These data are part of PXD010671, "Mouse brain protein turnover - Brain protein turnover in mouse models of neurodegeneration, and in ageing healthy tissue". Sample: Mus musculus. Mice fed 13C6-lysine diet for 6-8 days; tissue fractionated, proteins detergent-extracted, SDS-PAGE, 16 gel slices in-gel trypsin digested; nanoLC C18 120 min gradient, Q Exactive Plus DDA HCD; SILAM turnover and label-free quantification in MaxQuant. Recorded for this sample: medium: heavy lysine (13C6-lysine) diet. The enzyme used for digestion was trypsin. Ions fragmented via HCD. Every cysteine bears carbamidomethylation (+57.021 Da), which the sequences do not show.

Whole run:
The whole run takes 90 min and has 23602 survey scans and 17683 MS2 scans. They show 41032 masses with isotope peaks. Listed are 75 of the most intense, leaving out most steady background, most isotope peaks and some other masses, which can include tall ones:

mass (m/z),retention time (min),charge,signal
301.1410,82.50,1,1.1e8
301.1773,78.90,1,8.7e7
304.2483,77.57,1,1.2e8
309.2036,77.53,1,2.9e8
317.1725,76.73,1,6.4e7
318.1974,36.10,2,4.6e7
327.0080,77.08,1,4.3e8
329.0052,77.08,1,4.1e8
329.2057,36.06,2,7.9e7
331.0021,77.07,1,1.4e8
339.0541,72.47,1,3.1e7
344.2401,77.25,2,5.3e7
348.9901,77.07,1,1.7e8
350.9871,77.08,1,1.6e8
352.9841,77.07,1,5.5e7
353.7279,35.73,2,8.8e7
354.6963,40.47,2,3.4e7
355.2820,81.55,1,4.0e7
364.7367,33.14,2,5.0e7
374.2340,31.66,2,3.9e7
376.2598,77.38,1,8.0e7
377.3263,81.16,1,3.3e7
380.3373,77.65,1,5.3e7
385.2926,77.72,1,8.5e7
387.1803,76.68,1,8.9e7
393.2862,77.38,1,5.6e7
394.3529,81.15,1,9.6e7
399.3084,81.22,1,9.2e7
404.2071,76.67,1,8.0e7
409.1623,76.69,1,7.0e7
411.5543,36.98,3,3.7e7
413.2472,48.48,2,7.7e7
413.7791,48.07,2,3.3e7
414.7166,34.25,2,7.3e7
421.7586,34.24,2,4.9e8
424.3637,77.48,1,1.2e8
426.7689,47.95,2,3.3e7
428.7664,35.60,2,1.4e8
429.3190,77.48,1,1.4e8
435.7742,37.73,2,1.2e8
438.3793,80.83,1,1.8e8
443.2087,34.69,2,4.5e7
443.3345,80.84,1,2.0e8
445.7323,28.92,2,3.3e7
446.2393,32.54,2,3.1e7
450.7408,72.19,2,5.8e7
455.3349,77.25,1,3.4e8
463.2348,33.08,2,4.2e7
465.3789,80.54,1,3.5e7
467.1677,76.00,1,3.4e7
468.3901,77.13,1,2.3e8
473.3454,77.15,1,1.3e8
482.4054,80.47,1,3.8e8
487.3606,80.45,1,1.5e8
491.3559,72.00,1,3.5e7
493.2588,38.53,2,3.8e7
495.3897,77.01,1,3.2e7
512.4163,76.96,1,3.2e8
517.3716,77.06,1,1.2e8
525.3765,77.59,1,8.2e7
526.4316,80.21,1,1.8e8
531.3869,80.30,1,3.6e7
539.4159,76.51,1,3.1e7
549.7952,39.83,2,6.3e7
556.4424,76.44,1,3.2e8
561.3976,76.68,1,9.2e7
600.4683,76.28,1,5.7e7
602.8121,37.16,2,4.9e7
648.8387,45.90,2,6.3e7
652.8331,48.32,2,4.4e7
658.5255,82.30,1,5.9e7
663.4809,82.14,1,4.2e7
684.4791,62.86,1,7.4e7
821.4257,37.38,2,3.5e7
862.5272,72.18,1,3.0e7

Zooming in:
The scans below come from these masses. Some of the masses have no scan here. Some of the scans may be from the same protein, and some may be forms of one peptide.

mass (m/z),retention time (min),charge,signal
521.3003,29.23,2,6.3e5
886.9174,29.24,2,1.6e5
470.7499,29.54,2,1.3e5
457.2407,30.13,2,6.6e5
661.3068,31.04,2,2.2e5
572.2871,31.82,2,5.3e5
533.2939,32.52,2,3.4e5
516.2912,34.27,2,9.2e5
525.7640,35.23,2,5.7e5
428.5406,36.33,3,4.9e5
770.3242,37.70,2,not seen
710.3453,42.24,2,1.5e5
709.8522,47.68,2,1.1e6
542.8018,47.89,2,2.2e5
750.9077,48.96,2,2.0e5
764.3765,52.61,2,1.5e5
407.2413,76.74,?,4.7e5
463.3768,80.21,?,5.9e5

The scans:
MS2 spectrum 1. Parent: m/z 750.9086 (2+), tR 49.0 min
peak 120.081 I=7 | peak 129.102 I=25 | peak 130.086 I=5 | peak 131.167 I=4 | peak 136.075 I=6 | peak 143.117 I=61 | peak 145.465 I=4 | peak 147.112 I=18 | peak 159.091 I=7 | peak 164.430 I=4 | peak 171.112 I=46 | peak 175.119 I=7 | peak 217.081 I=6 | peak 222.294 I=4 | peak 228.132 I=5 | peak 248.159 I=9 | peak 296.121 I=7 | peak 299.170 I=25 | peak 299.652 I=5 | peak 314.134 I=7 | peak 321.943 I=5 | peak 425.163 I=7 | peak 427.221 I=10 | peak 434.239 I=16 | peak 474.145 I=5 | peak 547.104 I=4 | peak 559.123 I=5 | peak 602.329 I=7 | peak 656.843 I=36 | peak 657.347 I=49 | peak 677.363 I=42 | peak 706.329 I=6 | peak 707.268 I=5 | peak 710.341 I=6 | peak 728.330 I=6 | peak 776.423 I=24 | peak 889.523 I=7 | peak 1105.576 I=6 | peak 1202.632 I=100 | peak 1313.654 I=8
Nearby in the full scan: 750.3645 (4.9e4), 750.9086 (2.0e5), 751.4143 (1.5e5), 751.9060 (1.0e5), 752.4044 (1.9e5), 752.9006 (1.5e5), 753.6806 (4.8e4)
ID: AVQPSELVGSVWTK
P(correct): 99%
Alternatives: none in contention
Protein: Son of sevenless homolog 1 (Sos1, Q62245)
Peak identities:
| m/z | ion |
|---|---|
| 129.102 | y1-18 |
| 130.086 | y1-17 |
| 143.117 | a2 |
| 147.112 | y1 |
| 159.091 | Imm-W |
| 171.112 | b2 |
| 217.081 | internal SE |
| 228.132 | internal VQ |
| 248.159 | y2 |
| 296.121 | internal PSE-18 |
| 299.170 | b3 |
| 314.134 | internal PSE |
| 427.221 | internal PSEL |
| 434.239 | y3 |
| 602.329 | y5-18 |
| 656.843 | y12-18^2+ |
| 657.347 | y12-17^2+ |
| 677.363 | y6 |
| 776.423 | y7 |
| 889.523 | y8 |
| 1105.576 | y10 |
| 1202.632 | y11 |
| 1313.654 | y12-17 |

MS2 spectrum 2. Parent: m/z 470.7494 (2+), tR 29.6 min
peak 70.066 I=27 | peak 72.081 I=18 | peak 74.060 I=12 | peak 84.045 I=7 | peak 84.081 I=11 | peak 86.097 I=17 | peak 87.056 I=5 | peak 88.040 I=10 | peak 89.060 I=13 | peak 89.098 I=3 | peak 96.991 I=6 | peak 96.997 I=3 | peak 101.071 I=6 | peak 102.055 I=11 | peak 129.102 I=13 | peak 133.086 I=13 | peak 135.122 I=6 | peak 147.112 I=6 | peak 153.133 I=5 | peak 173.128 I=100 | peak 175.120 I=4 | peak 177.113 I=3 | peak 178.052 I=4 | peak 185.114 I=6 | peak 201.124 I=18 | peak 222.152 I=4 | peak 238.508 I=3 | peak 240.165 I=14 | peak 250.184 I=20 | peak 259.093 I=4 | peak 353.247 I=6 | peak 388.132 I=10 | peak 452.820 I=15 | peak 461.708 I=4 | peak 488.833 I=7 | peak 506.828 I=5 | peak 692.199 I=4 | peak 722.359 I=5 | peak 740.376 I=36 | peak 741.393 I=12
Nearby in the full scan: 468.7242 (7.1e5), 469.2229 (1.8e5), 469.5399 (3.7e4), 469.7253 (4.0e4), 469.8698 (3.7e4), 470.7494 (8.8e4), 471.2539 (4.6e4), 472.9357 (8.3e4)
ID: TVEEELSK(+6)
P(correct): 98%
Alternatives: none in contention
Protein: Vacuolar protein sorting-associated protein 8 homolog (Vps8, Q0P5W1)
Peak identities:
| m/z | ion |
|---|---|
| 72.081 | Imm-V |
| 74.060 | a1 |
| 84.045 | Imm-E-18 |
| 86.097 | Imm-L/I |
| 102.055 | Imm-E |
| 135.122 | y1-18 |
| 153.133 | y1 |
| 173.128 | a2 |
| 201.124 | b2 |
| 222.152 | y2-18 |
| 240.165 | y2 |
| 259.093 | internal EE |
| 353.247 | y3 |
| 388.132 | internal EEE |
| 722.359 | y6-18 |
| 740.376 | y6 |

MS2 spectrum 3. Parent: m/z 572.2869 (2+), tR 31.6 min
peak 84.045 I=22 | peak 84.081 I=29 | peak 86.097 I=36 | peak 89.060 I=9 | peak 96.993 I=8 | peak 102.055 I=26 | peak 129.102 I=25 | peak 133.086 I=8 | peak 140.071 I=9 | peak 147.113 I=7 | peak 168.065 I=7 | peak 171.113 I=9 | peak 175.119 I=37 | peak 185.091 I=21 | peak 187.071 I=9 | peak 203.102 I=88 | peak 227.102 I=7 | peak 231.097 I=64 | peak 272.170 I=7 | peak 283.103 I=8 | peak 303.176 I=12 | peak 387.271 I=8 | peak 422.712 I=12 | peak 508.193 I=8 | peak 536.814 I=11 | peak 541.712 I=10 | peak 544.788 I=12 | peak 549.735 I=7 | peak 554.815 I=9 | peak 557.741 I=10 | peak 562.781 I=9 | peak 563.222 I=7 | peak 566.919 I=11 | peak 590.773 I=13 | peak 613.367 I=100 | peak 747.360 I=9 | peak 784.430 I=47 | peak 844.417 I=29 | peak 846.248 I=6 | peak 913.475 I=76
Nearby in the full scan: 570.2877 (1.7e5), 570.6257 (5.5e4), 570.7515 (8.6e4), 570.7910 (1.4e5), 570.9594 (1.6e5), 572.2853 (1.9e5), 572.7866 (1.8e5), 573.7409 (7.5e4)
ID: TEEGNPEVLR
P(correct): 99%
Alternatives: none in contention
Protein: Son of sevenless homolog 1 (Sos1, Q62245)
Peak identities:
| m/z | ion |
|---|---|
| 84.045 | Imm-E-18 |
| 86.097 | Imm-L/I |
| 102.055 | Imm-E |
| 175.119 | y1 |
| 187.071 | internal EG |
| 203.102 | a2 |
| 227.102 | internal PE |
| 231.097 | b2 |
| 387.271 | y3 |
| 613.367 | y5 |
| 784.430 | y7 |
| 913.475 | y8 |

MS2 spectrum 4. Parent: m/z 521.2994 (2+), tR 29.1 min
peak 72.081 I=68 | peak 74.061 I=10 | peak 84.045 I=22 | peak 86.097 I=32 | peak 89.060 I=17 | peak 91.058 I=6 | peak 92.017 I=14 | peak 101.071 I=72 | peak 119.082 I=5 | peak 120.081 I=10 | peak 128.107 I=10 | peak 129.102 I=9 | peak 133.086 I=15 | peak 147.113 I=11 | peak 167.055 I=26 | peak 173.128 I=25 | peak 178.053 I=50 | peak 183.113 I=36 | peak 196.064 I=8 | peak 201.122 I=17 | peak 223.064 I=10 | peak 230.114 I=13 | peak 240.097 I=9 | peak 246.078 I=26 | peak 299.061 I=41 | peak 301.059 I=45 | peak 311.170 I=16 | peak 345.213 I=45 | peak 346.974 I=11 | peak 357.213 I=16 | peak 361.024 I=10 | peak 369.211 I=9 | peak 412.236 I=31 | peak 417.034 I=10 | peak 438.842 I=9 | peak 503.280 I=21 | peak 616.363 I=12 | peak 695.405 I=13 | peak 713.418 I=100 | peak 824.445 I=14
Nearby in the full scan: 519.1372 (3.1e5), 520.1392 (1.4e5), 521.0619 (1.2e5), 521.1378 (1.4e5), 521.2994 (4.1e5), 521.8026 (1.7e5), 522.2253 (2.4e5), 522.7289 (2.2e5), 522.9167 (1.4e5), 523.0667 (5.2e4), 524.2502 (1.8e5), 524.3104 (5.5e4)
ID: VTQPLGTPTK
P(correct): 99%
Alternatives: none in contention
Protein: Nitric oxide synthase 1 (Nos1, Q9Z0J4)
Peak identities:
| m/z | ion |
|---|---|
| 72.081 | Imm-V |
| 74.061 | Imm-T |
| 84.045 | Imm-Q-17 |
| 86.097 | Imm-L/I |
| 101.071 | Imm-Q |
| 129.102 | y1-18 |
| 147.113 | y1 |
| 173.128 | a2 |
| 183.113 | b2-18 |
| 201.122 | b2 |
| 230.114 | internal TQ |
| 311.170 | b3-18 |
| 345.213 | y3 |
| 357.213 | y7^2+ |
| 369.211 | internal PLGT |
| 412.236 | y8-18^2+ |
| 503.280 | y5 |
| 616.363 | y6 |
| 695.405 | y7-18 |
| 713.418 | y7 |
| 824.445 | y8-17 |

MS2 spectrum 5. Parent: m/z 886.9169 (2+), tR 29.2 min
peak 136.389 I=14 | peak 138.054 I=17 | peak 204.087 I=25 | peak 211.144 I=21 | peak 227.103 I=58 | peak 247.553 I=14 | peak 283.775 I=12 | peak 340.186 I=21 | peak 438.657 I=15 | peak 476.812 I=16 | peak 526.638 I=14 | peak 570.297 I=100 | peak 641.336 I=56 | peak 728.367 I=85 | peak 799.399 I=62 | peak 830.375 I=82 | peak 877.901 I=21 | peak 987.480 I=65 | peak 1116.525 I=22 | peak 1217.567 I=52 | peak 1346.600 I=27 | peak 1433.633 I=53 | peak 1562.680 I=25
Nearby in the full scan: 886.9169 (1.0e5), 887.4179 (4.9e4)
ID: IPESETESTASAPNSPR
P(correct): 99%
Alternatives: none in contention
Protein: Son of sevenless homolog 1 (Sos1, Q62245)
Peak identities:
| m/z | ion |
|---|---|
| 211.144 | b2 |
| 227.103 | internal PE |
| 340.186 | b3 |
| 570.297 | y5 |
| 641.336 | y6 |
| 728.367 | y7 |
| 799.399 | y8 |
| 830.375 | y16^2+ |
| 877.901 | precursor-18^2+ |
| 987.480 | y10 |
| 1116.525 | y11 |
| 1217.567 | y12 |
| 1346.600 | y13 |
| 1433.633 | y14 |
| 1562.680 | y15 |

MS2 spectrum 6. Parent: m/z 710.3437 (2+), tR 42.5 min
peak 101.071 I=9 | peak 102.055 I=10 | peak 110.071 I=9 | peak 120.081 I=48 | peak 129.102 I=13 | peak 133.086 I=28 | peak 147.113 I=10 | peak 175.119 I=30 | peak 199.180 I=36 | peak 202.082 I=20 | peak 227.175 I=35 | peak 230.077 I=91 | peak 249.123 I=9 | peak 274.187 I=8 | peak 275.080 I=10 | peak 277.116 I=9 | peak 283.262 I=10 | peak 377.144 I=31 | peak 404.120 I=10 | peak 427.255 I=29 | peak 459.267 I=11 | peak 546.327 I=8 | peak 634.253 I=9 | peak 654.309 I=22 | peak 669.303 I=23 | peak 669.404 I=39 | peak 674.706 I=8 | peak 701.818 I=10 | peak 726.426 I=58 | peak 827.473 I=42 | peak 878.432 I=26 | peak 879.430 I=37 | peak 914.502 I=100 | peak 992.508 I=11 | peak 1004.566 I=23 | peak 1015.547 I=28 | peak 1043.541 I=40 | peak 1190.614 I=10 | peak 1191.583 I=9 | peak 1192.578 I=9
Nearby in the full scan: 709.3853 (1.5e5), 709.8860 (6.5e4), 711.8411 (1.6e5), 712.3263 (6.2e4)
ID: DNFESTGPLANVR
P(correct): 99%
Alternatives: none in contention
Protein: Nitric oxide synthase 1 (Nos1, Q9Z0J4)
Peak identities:
| m/z | ion |
|---|---|
| 102.055 | Imm-E |
| 120.081 | Imm-F |
| 175.119 | y1 |
| 202.082 | a2 |
| 230.077 | b2 |
| 249.123 | internal FE-28 |
| 274.187 | y2 |
| 277.116 | internal FE |
| 377.144 | b3 |
| 459.267 | y4 |
| 669.404 | y6 |
| 726.426 | y7 |
| 827.473 | y8 |
| 914.502 | y9 |
| 1043.541 | y10 |
| 1190.614 | y11 |

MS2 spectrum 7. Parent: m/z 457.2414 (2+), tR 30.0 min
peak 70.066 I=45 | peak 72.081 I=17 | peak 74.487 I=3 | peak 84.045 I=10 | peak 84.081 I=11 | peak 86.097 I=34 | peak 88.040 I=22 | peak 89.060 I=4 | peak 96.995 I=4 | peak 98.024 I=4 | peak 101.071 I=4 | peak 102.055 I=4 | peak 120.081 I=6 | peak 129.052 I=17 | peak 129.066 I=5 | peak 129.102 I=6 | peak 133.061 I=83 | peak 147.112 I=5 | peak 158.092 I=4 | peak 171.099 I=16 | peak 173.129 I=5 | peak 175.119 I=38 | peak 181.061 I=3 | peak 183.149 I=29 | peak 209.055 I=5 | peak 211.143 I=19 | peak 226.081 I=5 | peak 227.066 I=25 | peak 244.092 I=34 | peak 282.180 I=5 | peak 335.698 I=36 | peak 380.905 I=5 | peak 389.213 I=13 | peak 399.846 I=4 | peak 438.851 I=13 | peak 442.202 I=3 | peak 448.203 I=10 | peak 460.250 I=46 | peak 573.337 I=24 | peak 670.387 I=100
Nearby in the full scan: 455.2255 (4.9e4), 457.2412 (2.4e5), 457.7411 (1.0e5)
ID: DQPLAVDR
P(correct): 99%
Alternatives: none in contention
Protein: Nitric oxide synthase 1 (Nos1, Q9Z0J4)
Peak identities:
| m/z | ion |
|---|---|
| 70.066 | Imm-P |
| 72.081 | Imm-V |
| 84.045 | Imm-Q-17 |
| 86.097 | Imm-L/I |
| 88.040 | a1 |
| 101.071 | Imm-Q |
| 158.092 | y1-17 |
| 175.119 | y1 |
| 183.149 | internal PL-28 |
| 211.143 | internal PL |
| 226.081 | b2-18 |
| 227.066 | b2-17 |
| 244.092 | b2 |
| 282.180 | internal PLA |
| 335.698 | y6^2+ |
| 389.213 | y3 |
| 460.250 | y4 |
| 573.337 | y5 |
| 670.387 | y6 |

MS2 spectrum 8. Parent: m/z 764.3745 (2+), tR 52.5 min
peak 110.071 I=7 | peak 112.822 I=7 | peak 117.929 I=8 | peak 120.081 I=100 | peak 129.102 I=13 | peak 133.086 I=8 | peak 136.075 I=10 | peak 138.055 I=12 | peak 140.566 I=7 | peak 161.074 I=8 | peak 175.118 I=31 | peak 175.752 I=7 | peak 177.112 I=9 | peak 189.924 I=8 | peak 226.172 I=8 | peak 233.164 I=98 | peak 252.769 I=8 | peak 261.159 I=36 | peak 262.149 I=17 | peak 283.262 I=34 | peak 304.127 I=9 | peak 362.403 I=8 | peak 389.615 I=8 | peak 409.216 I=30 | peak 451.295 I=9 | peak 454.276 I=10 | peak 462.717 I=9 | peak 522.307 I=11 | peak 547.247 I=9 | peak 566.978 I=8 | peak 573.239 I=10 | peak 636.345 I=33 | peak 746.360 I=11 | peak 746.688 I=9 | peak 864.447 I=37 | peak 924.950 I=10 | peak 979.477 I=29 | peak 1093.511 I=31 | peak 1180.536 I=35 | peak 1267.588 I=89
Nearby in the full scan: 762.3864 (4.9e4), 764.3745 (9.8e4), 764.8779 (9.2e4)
ID: LFSSNDVENIFSR
P(correct): 99%
Alternatives: none in contention
Protein: Son of sevenless homolog 1 (Sos1, Q62245)
Peak identities:
| m/z | ion |
|---|---|
| 120.081 | Imm-F |
| 175.118 | y1 |
| 233.164 | a2 |
| 261.159 | b2 |
| 262.149 | y2 |
| 409.216 | y3 |
| 522.307 | y4 |
| 636.345 | y5 |
| 864.447 | y7 |
| 979.477 | y8 |
| 1093.511 | y9 |
| 1180.536 | y10 |
| 1267.588 | y11 |

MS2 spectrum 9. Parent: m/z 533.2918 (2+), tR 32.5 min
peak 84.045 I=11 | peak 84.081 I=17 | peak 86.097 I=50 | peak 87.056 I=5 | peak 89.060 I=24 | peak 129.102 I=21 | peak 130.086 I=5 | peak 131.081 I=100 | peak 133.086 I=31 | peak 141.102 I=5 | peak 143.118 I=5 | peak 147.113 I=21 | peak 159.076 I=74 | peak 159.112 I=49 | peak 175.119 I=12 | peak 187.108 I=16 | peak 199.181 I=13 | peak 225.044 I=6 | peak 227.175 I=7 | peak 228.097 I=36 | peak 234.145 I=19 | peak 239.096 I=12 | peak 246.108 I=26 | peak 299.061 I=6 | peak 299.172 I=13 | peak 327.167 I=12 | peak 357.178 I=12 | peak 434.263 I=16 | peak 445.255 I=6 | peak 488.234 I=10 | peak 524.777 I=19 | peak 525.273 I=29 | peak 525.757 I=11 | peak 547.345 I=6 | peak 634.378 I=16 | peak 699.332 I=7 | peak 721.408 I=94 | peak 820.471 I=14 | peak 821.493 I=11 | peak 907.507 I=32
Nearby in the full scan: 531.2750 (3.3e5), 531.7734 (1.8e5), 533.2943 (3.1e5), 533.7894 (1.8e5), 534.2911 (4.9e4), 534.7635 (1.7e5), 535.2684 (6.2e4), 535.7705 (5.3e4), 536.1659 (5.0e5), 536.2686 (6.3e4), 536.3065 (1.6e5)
ID: SASVSSISLSK
P(correct): 99%
Alternatives: none in contention
Protein: Son of sevenless homolog 1 (Sos1, Q62245)
Peak identities:
| m/z | ion |
|---|---|
| 84.081 | Imm-K-17 |
| 86.097 | Imm-L/I |
| 129.102 | y1-18 |
| 130.086 | y1-17 |
| 131.081 | a2 |
| 147.113 | y1 |
| 159.076 | b2 |
| 159.112 | internal SV-28 |
| 187.108 | internal SV |
| 228.097 | b3-18 |
| 234.145 | y2 |
| 246.108 | b3 |
| 327.167 | b4-18 |
| 434.263 | y4 |
| 445.255 | y9-18^2+ |
| 524.777 | precursor-17^2+ |
| 547.345 | y5 |
| 634.378 | y6 |
| 721.408 | y7 |
| 820.471 | y8 |
| 907.507 | y9 |

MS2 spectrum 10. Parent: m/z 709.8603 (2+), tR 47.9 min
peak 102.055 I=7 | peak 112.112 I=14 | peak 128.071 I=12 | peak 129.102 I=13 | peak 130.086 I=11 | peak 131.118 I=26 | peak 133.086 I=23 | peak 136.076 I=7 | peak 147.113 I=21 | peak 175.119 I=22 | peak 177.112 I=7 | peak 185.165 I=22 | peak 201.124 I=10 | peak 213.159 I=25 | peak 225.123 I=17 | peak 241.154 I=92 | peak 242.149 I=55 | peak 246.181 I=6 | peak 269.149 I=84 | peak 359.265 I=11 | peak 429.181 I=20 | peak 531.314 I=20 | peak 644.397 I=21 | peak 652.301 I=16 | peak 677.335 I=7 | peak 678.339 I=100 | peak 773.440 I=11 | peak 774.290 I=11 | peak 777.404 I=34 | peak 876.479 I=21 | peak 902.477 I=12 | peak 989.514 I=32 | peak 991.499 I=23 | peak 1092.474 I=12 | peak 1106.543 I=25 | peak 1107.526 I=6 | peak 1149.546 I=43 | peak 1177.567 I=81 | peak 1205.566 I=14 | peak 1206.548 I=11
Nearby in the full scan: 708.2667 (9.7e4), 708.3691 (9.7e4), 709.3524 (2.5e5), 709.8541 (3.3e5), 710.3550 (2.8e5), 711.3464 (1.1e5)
ID: IQADDVVPCFVR
P(correct): 99%
Alternatives: none in contention
Protein: Nitric oxide synthase 1 (Nos1, Q9Z0J4)
Peak identities:
| m/z | ion |
|---|---|
| 175.119 | y1 |
| 225.123 | b2-17 |
| 242.149 | b2 |
| 678.339 | y5 |
| 777.404 | y6 |
| 876.479 | y7 |
| 991.499 | y8 |
| 1106.543 | y9 |
| 1177.567 | y10 |

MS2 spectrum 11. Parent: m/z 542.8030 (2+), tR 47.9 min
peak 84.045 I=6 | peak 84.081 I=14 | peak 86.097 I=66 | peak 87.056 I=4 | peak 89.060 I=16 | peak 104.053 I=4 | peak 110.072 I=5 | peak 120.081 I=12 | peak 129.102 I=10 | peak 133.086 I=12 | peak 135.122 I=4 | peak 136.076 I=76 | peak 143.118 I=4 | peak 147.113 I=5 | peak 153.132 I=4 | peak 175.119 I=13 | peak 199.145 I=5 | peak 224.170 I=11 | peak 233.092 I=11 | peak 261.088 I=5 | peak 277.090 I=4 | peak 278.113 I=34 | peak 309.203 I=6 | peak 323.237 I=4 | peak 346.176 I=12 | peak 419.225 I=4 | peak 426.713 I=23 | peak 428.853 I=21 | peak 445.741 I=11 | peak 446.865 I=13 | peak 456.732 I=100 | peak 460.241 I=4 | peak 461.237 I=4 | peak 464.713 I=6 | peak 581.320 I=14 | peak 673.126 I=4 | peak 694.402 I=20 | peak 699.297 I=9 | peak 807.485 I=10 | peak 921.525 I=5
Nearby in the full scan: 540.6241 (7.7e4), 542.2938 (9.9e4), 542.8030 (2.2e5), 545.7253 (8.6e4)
ID: YNILEEVAK(+6)
P(correct): 99%
Alternatives: none in contention
Protein: Nitric oxide synthase 1 (Nos1, Q9Z0J4)
Peak identities:
| m/z | ion |
|---|---|
| 84.045 | Imm-E-18 |
| 86.097 | Imm-L/I |
| 87.056 | Imm-N |
| 135.122 | y1-18 |
| 136.076 | Imm-Y |
| 153.132 | y1 |
| 224.170 | y2 |
| 261.088 | b2-17 |
| 278.113 | b2 |
| 323.237 | y3 |
| 581.320 | y5 |
| 694.402 | y6 |
| 807.485 | y7 |
| 921.525 | y8 |

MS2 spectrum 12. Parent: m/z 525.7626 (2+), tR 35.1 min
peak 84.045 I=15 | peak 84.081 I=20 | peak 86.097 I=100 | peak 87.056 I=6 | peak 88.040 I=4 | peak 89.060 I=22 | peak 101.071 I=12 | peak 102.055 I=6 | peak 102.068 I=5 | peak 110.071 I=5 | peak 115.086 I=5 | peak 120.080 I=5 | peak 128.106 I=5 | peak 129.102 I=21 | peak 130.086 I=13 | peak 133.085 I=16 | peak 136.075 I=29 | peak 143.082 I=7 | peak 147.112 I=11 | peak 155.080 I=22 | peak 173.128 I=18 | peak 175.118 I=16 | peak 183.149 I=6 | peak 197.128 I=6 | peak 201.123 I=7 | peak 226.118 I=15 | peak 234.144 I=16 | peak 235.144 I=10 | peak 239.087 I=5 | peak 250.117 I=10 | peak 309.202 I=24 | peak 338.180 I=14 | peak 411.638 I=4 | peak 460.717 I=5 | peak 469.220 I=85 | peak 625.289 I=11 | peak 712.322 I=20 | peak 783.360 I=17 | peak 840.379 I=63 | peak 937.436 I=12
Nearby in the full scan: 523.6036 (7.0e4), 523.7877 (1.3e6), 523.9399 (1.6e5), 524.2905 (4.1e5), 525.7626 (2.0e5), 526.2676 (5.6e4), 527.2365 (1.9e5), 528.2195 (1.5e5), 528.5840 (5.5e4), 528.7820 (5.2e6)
ID: LPGASSAEYR
P(correct): 99%
Alternatives: none in contention
Protein: Son of sevenless homolog 1 (Sos1, Q62245)
Peak identities:
| m/z | ion |
|---|---|
| 84.045 | Imm-E-18 |
| 86.097 | Imm-L/I |
| 102.055 | Imm-E |
| 136.075 | Imm-Y |
| 155.080 | internal PG |
| 175.118 | y1 |
| 183.149 | a2 |
| 226.118 | internal PGA |
| 338.180 | y2 |
| 469.220 | y9^2+ |
| 625.289 | y5 |
| 712.322 | y6 |
| 783.360 | y7 |
| 840.379 | y8 |
| 937.436 | y9 |

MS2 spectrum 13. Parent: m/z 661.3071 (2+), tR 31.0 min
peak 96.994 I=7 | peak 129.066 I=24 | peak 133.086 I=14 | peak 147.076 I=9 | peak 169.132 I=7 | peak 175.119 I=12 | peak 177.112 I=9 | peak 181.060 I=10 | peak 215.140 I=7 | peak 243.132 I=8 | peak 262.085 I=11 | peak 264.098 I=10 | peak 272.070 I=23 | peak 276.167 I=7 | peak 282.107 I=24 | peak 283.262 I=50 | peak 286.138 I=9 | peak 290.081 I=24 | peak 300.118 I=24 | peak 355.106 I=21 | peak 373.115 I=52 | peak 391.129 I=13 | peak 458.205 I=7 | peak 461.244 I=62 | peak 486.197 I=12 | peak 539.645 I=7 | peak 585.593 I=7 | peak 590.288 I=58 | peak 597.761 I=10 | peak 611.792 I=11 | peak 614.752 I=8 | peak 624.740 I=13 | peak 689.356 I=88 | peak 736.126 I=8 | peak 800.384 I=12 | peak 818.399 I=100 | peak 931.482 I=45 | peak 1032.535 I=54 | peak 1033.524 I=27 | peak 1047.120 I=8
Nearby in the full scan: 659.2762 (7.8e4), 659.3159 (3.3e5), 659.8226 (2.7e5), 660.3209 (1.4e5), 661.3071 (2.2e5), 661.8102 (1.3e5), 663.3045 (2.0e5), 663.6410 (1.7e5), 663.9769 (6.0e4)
ID: ECTLEVEGQTR
P(correct): 99%
Alternatives: none in contention
Protein: Vacuolar protein sorting-associated protein 8 homolog (Vps8, Q0P5W1)
Peak identities:
| m/z | ion |
|---|---|
| 175.119 | y1 |
| 215.140 | internal TL |
| 243.132 | internal LE |
| 262.085 | a2 |
| 272.070 | b2-18 |
| 276.167 | y2 |
| 286.138 | internal VEG |
| 290.081 | b2 |
| 373.115 | b3-18 |
| 391.129 | b3 |
| 461.244 | y4 |
| 486.197 | b4-18 |
| 590.288 | y5 |
| 689.356 | y6 |
| 800.384 | y7-18 |
| 818.399 | y7 |
| 931.482 | y8 |
| 1032.535 | y9 |

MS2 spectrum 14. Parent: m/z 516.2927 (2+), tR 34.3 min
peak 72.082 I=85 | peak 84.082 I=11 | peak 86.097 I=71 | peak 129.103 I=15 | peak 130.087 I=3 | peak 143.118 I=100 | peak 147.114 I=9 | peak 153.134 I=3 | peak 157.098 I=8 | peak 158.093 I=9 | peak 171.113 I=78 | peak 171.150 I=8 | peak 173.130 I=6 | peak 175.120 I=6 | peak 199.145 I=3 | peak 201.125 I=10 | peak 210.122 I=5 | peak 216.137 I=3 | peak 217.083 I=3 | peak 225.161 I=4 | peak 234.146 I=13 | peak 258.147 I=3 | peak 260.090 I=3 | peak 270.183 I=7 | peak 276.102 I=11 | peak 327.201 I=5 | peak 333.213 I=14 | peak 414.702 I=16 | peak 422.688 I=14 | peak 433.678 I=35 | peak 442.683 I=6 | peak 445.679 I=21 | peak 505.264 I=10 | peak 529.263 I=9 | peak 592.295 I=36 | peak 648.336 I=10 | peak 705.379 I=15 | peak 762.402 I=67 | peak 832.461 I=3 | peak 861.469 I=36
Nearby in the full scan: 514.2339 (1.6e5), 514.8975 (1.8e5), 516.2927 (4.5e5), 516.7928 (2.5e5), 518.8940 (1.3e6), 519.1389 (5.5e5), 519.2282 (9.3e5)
ID: AVVGLSGDVSK
P(correct): 99%
Alternatives: none in contention
Protein: Vacuolar protein sorting-associated protein 8 homolog (Vps8, Q0P5W1)
Peak identities:
| m/z | ion |
|---|---|
| 72.082 | Imm-V |
| 84.082 | Imm-K-17 |
| 86.097 | Imm-L/I |
| 129.103 | y1-18 |
| 130.087 | y1-17 |
| 143.118 | a2 |
| 147.114 | y1 |
| 157.098 | internal VG |
| 171.113 | b2 |
| 171.150 | internal VV-28 |
| 173.130 | internal LS-28 |
| 199.145 | internal VV |
| 201.125 | internal LS |
| 216.137 | y2-18 |
| 234.146 | y2 |
| 258.147 | internal GLS |
| 260.090 | internal SGD |
| 270.183 | b3 |
| 327.201 | b4 |
| 333.213 | y3 |
| 505.264 | y5 |
| 592.295 | y6 |
| 705.379 | y7 |
| 762.402 | y8 |
| 861.469 | y9 |

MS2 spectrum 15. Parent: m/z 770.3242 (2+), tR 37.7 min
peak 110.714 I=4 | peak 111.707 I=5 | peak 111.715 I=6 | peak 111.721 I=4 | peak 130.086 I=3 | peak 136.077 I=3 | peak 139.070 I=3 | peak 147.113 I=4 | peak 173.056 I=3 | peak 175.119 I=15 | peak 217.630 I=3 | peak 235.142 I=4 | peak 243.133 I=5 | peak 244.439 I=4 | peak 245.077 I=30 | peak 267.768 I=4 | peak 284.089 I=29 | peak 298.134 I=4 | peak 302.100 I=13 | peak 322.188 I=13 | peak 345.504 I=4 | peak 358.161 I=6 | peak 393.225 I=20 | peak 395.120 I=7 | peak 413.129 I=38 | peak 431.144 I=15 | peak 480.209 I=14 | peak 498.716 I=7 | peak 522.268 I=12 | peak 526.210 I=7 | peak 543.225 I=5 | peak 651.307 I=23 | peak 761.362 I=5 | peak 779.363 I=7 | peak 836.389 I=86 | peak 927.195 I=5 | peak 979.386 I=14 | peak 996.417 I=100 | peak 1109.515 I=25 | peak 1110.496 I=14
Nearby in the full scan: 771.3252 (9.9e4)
ID: EGDELCGQEEAFR
P(correct): 99%
Alternatives: none in contention
Protein: Nitric oxide synthase 1 (Nos1, Q9Z0J4)
Peak identities:
| m/z | ion |
|---|---|
| 173.056 | internal GD |
| 175.119 | y1 |
| 243.133 | internal EL |
| 245.077 | internal DE |
| 284.089 | b3-18 |
| 302.100 | b3 |
| 322.188 | y2 |
| 358.161 | internal DEL |
| 393.225 | y3 |
| 413.129 | b4-18 |
| 431.144 | b4 |
| 498.716 | y8^2+ |
| 522.268 | y4 |
| 526.210 | b5-18 |
| 651.307 | y5 |
| 761.362 | y6-18 |
| 779.363 | y6 |
| 836.389 | y7 |
| 979.386 | y8-17 |
| 996.417 | y8 |
| 1109.515 | y9 |

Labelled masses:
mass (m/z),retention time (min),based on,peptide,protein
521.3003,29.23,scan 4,VTQPLGTPTK,Nos1
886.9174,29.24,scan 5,IPESETESTASAPNSPR,Sos1
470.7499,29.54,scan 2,TVEEELSK(+6),Vps8
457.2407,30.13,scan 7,DQPLAVDR,Nos1
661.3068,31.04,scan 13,ECTLEVEGQTR,Vps8
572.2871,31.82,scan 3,TEEGNPEVLR,Sos1
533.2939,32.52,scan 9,SASVSSISLSK,Sos1
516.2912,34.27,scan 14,AVVGLSGDVSK,Vps8
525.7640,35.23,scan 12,LPGASSAEYR,Sos1
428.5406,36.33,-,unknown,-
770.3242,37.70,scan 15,EGDELCGQEEAFR,Nos1
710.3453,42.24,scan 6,DNFESTGPLANVR,Nos1
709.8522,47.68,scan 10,IQADDVVPCFVR,Nos1
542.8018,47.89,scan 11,YNILEEVAK(+6),Nos1
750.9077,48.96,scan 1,AVQPSELVGSVWTK,Sos1
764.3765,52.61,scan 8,LFSSNDVENIFSR,Sos1
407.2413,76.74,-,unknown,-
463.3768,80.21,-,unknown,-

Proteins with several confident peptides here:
- Scans 1, 3, 5, 8, 9 and 12: 6 peptides of Son of sevenless homolog 1 (Sos1, Q62245). These scans cover residues 236-248, 480-489, 798-811, 940-949, 1068-1084 and 1118-1128 of its 1319 residues.
- Scans 2, 13 and 14: 3 peptides of Vacuolar protein sorting-associated protein 8 homolog (Vps8, Q0P5W1). These scans cover residues 18-25, 528-538 and 1292-1302 of its 1427 residues.
- Scans 4, 6, 7, 10, 11 and 15: 6 peptides of Nitric oxide synthase 1 (Nos1, Q9Z0J4). These scans cover residues 122-131, 144-151, 604-612, 866-878, 916-928 and 1218-1229 of its 1429 residues.